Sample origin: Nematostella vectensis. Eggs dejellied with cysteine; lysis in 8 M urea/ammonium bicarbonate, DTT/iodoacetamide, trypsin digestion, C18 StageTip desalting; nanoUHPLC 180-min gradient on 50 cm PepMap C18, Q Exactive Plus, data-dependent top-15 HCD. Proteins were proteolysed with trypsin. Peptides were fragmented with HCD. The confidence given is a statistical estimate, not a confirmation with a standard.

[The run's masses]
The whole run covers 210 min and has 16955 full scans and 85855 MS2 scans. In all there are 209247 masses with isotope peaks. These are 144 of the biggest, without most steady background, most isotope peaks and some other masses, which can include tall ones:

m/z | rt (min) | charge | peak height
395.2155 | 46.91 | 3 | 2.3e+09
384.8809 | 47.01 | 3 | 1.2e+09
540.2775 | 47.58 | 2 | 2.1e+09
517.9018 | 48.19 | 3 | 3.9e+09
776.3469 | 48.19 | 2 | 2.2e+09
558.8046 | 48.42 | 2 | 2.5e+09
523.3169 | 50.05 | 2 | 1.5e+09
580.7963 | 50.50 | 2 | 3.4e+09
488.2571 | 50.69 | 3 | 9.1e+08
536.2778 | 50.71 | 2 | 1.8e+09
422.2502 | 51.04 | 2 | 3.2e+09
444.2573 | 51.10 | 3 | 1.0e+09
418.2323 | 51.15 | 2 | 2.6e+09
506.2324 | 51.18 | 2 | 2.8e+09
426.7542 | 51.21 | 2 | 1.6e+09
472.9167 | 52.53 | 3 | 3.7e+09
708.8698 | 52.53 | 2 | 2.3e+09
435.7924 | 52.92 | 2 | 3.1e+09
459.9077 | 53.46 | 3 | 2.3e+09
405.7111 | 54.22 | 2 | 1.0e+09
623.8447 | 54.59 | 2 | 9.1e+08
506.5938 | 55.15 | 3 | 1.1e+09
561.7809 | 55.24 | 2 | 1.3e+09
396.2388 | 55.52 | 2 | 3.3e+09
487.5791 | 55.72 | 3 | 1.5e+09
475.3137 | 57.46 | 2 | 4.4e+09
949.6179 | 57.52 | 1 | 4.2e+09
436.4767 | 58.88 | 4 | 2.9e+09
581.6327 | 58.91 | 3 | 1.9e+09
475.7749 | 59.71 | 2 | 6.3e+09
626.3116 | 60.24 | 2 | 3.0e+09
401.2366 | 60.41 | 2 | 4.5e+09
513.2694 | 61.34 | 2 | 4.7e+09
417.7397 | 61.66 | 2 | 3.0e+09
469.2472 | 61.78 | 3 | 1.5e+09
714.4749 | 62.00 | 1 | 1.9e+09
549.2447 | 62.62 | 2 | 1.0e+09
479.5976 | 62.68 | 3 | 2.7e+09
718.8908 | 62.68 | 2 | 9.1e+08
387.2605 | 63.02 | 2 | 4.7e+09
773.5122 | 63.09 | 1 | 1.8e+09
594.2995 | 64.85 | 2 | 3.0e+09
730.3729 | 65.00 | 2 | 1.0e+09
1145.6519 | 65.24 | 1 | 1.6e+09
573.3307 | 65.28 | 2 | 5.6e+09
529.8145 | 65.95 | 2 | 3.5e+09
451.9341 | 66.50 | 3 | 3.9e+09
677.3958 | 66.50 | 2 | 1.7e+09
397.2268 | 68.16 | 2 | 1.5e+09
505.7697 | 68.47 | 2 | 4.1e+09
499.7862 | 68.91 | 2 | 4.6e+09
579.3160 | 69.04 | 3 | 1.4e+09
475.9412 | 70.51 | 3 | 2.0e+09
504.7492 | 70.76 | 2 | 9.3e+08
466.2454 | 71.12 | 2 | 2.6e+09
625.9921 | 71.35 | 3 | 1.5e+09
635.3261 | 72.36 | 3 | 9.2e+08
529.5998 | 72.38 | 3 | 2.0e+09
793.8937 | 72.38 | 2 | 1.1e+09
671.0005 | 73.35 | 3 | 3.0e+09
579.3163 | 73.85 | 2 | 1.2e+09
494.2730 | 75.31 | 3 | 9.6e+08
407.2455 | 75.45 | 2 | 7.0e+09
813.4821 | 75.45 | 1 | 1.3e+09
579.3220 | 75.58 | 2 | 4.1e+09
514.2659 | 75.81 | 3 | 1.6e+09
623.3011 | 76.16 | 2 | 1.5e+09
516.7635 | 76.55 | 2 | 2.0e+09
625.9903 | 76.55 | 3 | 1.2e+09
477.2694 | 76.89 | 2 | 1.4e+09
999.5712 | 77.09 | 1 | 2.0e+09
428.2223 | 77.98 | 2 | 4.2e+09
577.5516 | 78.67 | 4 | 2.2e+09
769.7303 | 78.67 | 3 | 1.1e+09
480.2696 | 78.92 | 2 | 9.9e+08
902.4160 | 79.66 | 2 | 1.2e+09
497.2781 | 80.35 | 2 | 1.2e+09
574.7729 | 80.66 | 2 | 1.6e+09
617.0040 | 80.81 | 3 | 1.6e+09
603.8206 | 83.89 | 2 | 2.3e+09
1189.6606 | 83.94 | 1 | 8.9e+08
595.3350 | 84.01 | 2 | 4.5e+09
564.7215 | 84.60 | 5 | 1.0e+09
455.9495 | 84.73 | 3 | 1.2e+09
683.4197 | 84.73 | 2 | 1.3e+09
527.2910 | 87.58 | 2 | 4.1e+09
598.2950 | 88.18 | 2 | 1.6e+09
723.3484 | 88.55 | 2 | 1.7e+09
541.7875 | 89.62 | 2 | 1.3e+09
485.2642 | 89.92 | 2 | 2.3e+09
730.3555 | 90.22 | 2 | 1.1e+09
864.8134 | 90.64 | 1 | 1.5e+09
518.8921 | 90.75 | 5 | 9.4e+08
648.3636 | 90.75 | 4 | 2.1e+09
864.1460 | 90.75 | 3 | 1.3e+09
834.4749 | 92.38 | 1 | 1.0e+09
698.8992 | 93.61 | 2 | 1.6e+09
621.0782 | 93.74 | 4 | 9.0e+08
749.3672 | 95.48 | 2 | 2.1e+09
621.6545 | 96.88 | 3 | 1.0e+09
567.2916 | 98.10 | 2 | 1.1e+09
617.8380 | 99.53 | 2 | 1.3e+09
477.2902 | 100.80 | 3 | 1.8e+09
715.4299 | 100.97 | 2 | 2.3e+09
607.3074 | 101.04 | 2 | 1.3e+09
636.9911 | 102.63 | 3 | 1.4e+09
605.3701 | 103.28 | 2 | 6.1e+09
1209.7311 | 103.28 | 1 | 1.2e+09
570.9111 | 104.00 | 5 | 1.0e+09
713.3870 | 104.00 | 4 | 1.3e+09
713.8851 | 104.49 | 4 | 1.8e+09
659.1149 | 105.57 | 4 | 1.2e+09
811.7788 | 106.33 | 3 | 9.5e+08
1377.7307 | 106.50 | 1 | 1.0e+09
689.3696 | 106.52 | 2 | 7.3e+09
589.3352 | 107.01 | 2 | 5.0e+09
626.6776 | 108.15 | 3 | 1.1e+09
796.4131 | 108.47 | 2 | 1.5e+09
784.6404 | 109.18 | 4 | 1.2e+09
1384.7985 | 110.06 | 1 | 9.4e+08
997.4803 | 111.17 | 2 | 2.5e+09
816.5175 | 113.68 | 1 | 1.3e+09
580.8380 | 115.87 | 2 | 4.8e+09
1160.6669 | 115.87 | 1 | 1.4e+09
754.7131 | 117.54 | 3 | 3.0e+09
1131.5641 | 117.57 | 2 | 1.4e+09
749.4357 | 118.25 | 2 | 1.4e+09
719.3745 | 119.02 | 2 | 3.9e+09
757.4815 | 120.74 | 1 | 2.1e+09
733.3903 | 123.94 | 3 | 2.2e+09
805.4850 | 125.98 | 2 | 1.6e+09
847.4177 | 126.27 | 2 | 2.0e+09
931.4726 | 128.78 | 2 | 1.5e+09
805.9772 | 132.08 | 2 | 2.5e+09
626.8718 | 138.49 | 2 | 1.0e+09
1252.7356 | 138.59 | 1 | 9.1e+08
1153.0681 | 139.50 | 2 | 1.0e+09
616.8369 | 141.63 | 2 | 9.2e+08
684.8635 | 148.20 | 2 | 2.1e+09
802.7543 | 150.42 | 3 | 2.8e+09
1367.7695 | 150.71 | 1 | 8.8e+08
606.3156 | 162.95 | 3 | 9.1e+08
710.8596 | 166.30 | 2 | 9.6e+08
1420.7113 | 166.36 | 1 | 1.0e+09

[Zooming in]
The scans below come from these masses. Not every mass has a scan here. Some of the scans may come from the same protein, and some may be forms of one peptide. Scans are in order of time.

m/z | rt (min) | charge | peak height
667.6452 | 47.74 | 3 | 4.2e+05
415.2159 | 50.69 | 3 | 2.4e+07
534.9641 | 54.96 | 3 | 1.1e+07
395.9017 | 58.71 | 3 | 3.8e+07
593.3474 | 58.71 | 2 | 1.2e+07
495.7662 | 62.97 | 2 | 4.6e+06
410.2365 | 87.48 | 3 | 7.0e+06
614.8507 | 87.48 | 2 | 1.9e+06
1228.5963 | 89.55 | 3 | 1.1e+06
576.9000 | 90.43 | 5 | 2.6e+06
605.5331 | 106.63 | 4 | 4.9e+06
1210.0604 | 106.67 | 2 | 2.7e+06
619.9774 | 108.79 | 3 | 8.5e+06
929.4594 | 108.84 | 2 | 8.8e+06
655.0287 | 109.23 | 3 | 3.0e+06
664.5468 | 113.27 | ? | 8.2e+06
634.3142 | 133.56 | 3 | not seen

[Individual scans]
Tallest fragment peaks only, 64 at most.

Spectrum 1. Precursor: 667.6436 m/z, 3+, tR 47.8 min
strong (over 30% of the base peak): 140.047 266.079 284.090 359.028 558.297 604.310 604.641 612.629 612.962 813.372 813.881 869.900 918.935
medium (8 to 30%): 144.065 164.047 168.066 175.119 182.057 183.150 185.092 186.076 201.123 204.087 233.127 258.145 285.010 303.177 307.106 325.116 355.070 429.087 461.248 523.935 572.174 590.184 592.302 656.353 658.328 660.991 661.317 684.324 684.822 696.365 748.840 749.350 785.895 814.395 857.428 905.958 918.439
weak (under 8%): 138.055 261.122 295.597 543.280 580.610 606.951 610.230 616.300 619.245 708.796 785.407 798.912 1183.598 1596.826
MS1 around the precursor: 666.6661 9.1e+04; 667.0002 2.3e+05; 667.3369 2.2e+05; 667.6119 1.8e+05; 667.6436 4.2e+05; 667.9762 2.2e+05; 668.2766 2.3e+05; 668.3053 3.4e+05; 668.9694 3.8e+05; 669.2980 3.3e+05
Candidate: YPLEEHQRENAAEEQR isolated at M+2
Est. probability: 0.90
From: (S)-3-amino-2-methylpropionate transaminase (NEMVEDRAFT_v1g227385, A7SPT6)
Peak identities: 175.119 y1 | 303.177 y2 | 748.840 y12²⁺ | 813.372 y13²⁺ | 869.900 y14²⁺ | 918.439 y15²⁺ | 612.629 y15³⁺ | 261.122 b2 | 684.324 b11²⁺ | 233.127 a2 | 661.317 precursor-NH3³⁺ | 612.962 y15³⁺+i | 684.822 b11²⁺+i | 918.935 y15²⁺+i

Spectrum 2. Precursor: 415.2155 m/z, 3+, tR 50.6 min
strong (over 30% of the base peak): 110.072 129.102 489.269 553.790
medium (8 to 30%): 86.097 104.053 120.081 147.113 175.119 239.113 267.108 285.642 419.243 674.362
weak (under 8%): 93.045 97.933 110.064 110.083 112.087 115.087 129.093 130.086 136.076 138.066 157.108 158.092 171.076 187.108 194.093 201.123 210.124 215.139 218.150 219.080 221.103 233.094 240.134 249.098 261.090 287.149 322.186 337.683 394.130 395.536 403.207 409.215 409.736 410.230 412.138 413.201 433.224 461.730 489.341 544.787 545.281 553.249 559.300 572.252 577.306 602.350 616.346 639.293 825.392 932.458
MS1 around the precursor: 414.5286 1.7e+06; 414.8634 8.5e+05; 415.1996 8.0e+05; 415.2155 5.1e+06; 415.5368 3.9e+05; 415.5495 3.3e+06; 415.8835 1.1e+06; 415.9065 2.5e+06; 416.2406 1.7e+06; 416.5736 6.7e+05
Candidate: HEFRPSAPFR
Est. probability: 0.99
From: (S)-3-amino-2-methylpropionate transaminase (NEMVEDRAFT_v1g227385, A7SPT6)
Peak identities: 175.119 y1 | 322.186 y2 | 419.243 y3 | 210.124 y3²⁺ | 577.306 y5 | 674.362 y6 | 337.683 y6²⁺ | 489.269 y8²⁺ | 553.790 y9²⁺ | 267.108 b2 | 285.642 b4²⁺ | 825.392 b7 | 413.201 b7²⁺ | 461.730 b8²⁺ | 157.108 y1-H2O | 158.092 y1-NH3 | 559.300 y5-H2O | 544.787 y9-H2O²⁺ | 545.281 y9-NH3²⁺ | 249.098 b2-H2O | 553.249 b4-NH3 | 239.113 a2 | 409.215 precursor-H2O³⁺ | 110.072 H immonium | 112.087 R-NH3 immonium | 120.081 F immonium

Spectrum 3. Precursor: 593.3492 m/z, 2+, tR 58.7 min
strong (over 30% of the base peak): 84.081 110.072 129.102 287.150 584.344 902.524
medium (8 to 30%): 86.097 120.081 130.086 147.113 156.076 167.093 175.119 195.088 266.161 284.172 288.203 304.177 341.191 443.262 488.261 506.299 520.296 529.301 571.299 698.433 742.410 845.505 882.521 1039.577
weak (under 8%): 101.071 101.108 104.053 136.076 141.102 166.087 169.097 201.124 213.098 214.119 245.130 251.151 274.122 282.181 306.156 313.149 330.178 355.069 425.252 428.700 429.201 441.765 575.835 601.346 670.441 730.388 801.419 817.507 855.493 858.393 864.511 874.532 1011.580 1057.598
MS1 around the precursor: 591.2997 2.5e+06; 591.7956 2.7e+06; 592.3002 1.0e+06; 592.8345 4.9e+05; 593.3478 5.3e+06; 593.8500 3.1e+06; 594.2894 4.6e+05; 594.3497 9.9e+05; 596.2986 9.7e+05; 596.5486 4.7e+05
Candidate: FRPALIFGHK
Est. probability: 0.99
From: (S)-3-amino-2-methylpropionate transaminase (NEMVEDRAFT_v1g227385, A7SPT6)
Peak identities: 147.113 y1 | 284.172 y2 | 341.191 y3 | 488.261 y4 | 601.346 y5 | 882.521 y8 | 441.765 y8²⁺ | 304.177 b2 | 698.433 b6 | 845.505 b7 | 902.524 b8 | 1039.577 b9 | 520.296 b9²⁺ | 129.102 y1-H2O | 130.086 y1-NH3 | 266.161 y2-H2O | 287.150 b2-NH3 | 670.441 a6 | 817.507 a7 | 874.532 a8 | 584.344 precursor-H2O²⁺ | 141.102 int PA-CO | 167.093 int GH-CO | 169.097 int PA | 195.088 int GH | 282.181 int PAL | 84.081 K-NH3 immonium | 86.097 L/I immonium | 101.108 K immonium | 110.072 H immonium | 120.081 F immonium

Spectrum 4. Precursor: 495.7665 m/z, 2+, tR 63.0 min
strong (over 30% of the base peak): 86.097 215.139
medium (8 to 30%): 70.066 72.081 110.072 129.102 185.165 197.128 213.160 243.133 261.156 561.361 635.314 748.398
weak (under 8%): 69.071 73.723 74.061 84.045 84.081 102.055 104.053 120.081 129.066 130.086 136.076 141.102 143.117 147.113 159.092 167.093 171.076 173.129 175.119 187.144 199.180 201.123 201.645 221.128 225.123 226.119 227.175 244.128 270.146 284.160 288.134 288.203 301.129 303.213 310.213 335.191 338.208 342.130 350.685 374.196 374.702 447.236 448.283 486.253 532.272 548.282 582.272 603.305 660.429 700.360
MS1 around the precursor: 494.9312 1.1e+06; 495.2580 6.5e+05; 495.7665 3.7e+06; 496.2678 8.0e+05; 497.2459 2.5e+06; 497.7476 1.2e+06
Candidate: EIISTWNK
Est. probability: 0.99
From: (S)-3-amino-2-methylpropionate transaminase (NEMVEDRAFT_v1g227385, A7SPT6)
Peak identities: 147.113 y1 | 261.156 y2 | 447.236 y3 | 548.282 y4 | 635.314 y5 | 748.398 y6 | 374.702 y6²⁺ | 243.133 b2 | 129.102 y1-H2O | 130.086 y1-NH3 | 244.128 y2-NH3 | 225.123 b2-H2O | 338.208 b3-H2O | 102.055 a1 | 215.139 a2 | 173.129 int IS-CO | 199.180 int II-CO | 201.123 int IS | 227.175 int II | 288.134 int TW | 301.129 int WN | 74.061 T immonium | 84.045 E-H2O immonium | 84.081 K-NH3 immonium | 86.097 L/I immonium | 159.092 W immonium

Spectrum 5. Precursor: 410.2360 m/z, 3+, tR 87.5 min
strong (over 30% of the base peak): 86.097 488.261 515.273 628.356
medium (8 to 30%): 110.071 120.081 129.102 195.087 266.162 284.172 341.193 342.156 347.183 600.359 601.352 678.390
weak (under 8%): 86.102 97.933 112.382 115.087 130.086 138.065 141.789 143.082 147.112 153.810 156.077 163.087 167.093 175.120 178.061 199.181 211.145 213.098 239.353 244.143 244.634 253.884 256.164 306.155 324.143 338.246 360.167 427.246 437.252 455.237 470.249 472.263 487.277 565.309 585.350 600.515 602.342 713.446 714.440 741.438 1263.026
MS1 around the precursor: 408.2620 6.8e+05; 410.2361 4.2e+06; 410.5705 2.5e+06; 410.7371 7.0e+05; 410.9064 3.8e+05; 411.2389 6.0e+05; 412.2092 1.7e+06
Relative to scan 3, this peptide measures about 43.00 Da heavier. Recurring here: scan 3's y1, y2, y3 and y4. Moved by the same mass: scan 3's b2 to 347.183, b6 to 741.438.
Candidate: (carb)-FRPALIFGHK
Est. probability: 0.85
From: (S)-3-amino-2-methylpropionate transaminase (NEMVEDRAFT_v1g227385, A7SPT6)
Peak identities: 147.112 y1 | 284.172 y2 | 341.193 y3 | 488.261 y4 | 244.634 y4²⁺ | 347.183 b2 | 515.273 b4 | 628.356 b5 | 741.438 b6 | 129.102 y1-H2O | 130.086 y1-NH3 | 266.162 y2-H2O | 470.249 y4-H2O | 163.087 a1 | 487.277 a4 | 600.359 a5 | 713.446 a6 | 167.093 int GH-CO | 195.087 int GH | 342.156 int FGH | 455.237 int IFGH | 86.097 L/I immonium | 110.071 H immonium | 120.081 F immonium

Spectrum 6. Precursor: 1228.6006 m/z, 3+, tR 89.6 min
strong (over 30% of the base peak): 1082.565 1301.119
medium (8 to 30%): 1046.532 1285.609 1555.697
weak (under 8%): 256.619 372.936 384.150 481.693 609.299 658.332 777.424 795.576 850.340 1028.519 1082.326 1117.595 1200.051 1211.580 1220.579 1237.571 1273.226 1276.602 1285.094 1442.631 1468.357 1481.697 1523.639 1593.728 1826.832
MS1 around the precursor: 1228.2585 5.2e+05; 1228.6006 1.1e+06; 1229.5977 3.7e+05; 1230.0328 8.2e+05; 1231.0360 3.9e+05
Candidate: not identified

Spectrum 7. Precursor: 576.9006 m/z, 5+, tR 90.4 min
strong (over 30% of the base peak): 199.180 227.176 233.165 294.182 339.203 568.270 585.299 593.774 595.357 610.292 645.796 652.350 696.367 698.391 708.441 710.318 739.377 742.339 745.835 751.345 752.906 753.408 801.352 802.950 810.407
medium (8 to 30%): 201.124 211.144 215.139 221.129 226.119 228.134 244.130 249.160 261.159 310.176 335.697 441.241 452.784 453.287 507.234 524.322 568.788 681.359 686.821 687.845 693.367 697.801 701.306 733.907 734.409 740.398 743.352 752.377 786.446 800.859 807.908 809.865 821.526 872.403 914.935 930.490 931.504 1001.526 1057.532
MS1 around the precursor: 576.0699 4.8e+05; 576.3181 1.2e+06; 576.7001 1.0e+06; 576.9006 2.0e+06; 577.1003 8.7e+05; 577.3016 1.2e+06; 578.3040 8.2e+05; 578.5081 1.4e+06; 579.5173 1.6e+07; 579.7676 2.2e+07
Candidate: AGKPVAALITEPIQAEGGDNHASPNFFK isolated at M+1
Est. probability: 0.99
From: (S)-3-amino-2-methylpropionate transaminase (NEMVEDRAFT_v1g227385, A7SPT6)
Peak identities: 294.182 y2 | 221.129 y3²⁺ | 652.350 y5 | 739.377 y6 | 810.407 y7 | 645.796 y12²⁺ | 710.318 y13²⁺ | 745.835 y14²⁺ | 809.865 y15²⁺ | 914.935 y17²⁺ | 610.292 y17³⁺ | 453.287 b5 | 524.322 b6 | 595.357 b7 | 708.441 b8 | 821.526 b9 | 701.306 y13-H2O²⁺ | 800.859 y15-H2O²⁺ | 801.352 y15-NH3²⁺ | 452.784 b10-H2O²⁺ | 786.446 b16-H2O²⁺ | 339.203 int PIQ

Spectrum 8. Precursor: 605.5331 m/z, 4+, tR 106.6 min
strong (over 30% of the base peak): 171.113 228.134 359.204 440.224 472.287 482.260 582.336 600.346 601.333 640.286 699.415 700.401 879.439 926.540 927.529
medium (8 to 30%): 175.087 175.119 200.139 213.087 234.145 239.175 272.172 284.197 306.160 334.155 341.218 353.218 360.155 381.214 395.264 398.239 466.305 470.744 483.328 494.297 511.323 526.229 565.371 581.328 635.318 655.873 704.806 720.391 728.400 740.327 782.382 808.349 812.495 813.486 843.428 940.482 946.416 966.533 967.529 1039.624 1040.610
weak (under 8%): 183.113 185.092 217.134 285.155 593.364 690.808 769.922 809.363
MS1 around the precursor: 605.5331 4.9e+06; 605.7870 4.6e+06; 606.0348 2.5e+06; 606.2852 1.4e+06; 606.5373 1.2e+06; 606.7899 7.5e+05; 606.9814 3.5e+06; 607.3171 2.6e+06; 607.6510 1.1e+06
Candidate: FWAHEHWGLDEAPDFVTFSK
Est. probability: 0.99
From: (S)-3-amino-2-methylpropionate transaminase (NEMVEDRAFT_v1g227385, A7SPT6)
Peak identities: 234.145 y2 | 381.214 y3 | 482.260 y4 | 581.328 y5 | 728.400 y6 | 843.428 y7 | 940.482 y8 | 470.744 y8²⁺ | 334.155 b2 | 808.349 b6 | 526.229 b8²⁺ | 640.286 b10²⁺ | 704.806 b11²⁺ | 740.327 b12²⁺ | 306.160 a2 | 360.155 int PDF

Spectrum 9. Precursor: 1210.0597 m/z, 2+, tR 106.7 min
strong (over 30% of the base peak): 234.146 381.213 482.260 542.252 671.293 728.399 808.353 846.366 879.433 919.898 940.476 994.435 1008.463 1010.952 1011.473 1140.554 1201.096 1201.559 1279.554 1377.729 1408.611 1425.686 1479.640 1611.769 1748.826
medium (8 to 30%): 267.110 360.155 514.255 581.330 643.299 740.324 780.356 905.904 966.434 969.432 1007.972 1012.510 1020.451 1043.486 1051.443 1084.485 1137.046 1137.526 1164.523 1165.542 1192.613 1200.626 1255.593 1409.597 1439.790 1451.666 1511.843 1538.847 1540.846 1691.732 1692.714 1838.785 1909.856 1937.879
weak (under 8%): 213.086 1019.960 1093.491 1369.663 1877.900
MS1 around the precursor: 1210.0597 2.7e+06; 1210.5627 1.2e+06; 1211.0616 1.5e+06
The same neutral mass as scan 8, at another charge and at about the same time. Recurring here: that scan's b6, b12²⁺, y2, y3, y4, y5, y6 and y8.
Candidate: FWAHEHWGLDEAPDFVTFSK
Est. probability: 0.99
From: (S)-3-amino-2-methylpropionate transaminase (NEMVEDRAFT_v1g227385, A7SPT6)
Peak identities: 234.146 y2 | 381.213 y3 | 482.260 y4 | 581.330 y5 | 728.399 y6 | 940.476 y8 | 1140.554 y10 | 1255.593 y11 | 1425.686 y13 | 1611.769 y14 | 1748.826 y15 | 1007.972 y17²⁺ | 1043.486 y18²⁺ | 542.252 b4 | 671.293 b5 | 808.353 b6 | 994.435 b7 | 1051.443 b8 | 1164.523 b9 | 1279.554 b10 | 1408.611 b11 | 1479.640 b12 | 740.324 b12²⁺ | 1691.732 b14 | 846.366 b14²⁺ | 1838.785 b15 | 919.898 b15²⁺ | 1937.879 b16 | 969.432 b16²⁺ | 1019.960 b17²⁺ | 1093.491 b18²⁺ | 1010.952 b17-H2O²⁺ | 1084.485 b18-H2O²⁺ | 514.255 a4 | 643.299 a5 | 780.356 a6 | 966.434 a7 | 1909.856 a16 | 1201.559 precursor-NH3²⁺ | 213.086 int PD | 267.110 int HE | 360.155 int PDF

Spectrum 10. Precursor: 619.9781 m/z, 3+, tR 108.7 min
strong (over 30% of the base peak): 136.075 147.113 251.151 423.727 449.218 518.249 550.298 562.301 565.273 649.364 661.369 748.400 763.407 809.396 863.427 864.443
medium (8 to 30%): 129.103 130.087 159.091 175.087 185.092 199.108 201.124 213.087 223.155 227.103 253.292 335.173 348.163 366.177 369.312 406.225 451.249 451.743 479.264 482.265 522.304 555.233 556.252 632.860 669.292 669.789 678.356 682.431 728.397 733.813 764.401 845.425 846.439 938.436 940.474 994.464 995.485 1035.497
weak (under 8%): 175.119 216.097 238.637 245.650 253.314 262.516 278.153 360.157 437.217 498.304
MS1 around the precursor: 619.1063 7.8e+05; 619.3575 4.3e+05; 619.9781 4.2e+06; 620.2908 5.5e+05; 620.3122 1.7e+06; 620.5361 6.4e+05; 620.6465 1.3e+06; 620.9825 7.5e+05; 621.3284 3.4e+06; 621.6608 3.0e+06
Candidate: HLDLAVNTMDSVLNGMK
Est. probability: 0.99
From: (S)-3-amino-2-methylpropionate transaminase (NEMVEDRAFT_v1g227385, A7SPT6)
Peak identities: 147.113 y1 | 278.153 y2 | 335.173 y3 | 449.218 y4 | 562.301 y5 | 661.369 y6 | 748.400 y7 | 863.427 y8 | 994.464 y9 | 251.151 b2 | 366.177 b3 | 479.264 b4 | 550.298 b5 | 649.364 b6 | 763.407 b7 | 995.485 b9 | 129.103 y1-H2O | 130.087 y1-NH3 | 845.425 y8-H2O | 348.163 b3-H2O | 846.439 b8-H2O | 423.727 b8-H2O²⁺ | 223.155 a2 | 522.304 a5 | 216.097 int NT

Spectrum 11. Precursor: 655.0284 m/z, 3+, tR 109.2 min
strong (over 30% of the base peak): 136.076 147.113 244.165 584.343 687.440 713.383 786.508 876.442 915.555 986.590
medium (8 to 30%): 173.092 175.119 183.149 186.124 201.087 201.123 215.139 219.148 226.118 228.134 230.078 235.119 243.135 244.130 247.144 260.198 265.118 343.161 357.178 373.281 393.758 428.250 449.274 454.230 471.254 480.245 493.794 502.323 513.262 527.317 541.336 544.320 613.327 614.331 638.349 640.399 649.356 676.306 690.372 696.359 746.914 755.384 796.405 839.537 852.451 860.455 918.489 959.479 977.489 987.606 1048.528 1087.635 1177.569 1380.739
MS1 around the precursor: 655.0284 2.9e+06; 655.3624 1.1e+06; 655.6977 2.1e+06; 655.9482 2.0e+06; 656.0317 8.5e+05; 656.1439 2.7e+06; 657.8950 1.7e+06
Candidate: unidentified

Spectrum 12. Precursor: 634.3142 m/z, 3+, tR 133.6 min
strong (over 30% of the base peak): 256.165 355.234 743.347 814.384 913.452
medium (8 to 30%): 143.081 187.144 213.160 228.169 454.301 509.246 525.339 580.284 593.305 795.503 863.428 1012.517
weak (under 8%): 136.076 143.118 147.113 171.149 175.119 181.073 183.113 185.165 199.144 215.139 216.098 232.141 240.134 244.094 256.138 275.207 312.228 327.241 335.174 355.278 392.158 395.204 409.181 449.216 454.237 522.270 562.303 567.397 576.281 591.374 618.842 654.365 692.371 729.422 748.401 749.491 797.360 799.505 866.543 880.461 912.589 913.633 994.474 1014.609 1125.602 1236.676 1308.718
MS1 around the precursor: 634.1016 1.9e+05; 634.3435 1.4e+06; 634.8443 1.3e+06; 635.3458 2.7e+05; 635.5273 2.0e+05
Candidate: (carb)-HLDLAVNTMDSVLNGMK
Est. probability: 0.40
From: (S)-3-amino-2-methylpropionate transaminase (NEMVEDRAFT_v1g227385, A7SPT6), if the peptide is right
Peak identities: 147.113 y1 | 335.174 y3 | 449.216 y4 | 562.303 y5 | 748.401 y7 | 863.428 y8 | 994.474 y9 | 181.073 b1 | 409.181 b3 | 522.270 b4 | 593.305 b5 | 692.371 b6 | 454.237 b8²⁺ | 395.204 b7-NH3²⁺

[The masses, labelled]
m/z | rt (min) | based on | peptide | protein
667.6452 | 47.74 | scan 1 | YPLEEHQRENAAEEQR isolated at M+2 | (S)-3-amino-2-methylpropionate transaminase (A7SPT6)
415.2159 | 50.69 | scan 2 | HEFRPSAPFR | (S)-3-amino-2-methylpropionate transaminase (A7SPT6)
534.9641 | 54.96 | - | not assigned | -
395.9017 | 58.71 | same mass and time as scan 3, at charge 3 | FRPALIFGHK | (S)-3-amino-2-methylpropionate transaminase (A7SPT6)
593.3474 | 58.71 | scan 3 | FRPALIFGHK | (S)-3-amino-2-methylpropionate transaminase (A7SPT6)
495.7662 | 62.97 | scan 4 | EIISTWNK | (S)-3-amino-2-methylpropionate transaminase (A7SPT6)
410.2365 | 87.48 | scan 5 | (carb)-FRPALIFGHK | (S)-3-amino-2-methylpropionate transaminase (A7SPT6)
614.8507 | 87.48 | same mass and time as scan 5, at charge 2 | (carb)-FRPALIFGHK | (S)-3-amino-2-methylpropionate transaminase (A7SPT6)
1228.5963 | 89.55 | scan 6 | not assigned | -
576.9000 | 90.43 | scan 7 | AGKPVAALITEPIQAEGGDNHASPNFFK isolated at M+1 | (S)-3-amino-2-methylpropionate transaminase (A7SPT6)
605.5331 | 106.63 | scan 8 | FWAHEHWGLDEAPDFVTFSK | (S)-3-amino-2-methylpropionate transaminase (A7SPT6)
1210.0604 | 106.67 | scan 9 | FWAHEHWGLDEAPDFVTFSK | (S)-3-amino-2-methylpropionate transaminase (A7SPT6)
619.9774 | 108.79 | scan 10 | HLDLAVNTMDSVLNGMK | (S)-3-amino-2-methylpropionate transaminase (A7SPT6)
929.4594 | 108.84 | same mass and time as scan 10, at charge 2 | HLDLAVNTMDSVLNGMK | (S)-3-amino-2-methylpropionate transaminase (A7SPT6)
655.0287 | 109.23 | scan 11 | not assigned | -
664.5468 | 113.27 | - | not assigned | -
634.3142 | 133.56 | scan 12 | (carb)-HLDLAVNTMDSVLNGMK (only a guess) | (S)-3-amino-2-methylpropionate transaminase (A7SPT6), if the peptide is right

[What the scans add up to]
- Scans 1, 2, 3, 4, 5, 7, 8, 9 and 10: 7 peptides of (S)-3-amino-2-methylpropionate transaminase (NEMVEDRAFT_v1g227385, A7SPT6). These scans cover residues 208-223, 230-265, 293-312, 323-332 and 429-455 of its 463 residues. Scan 12 may belong here too.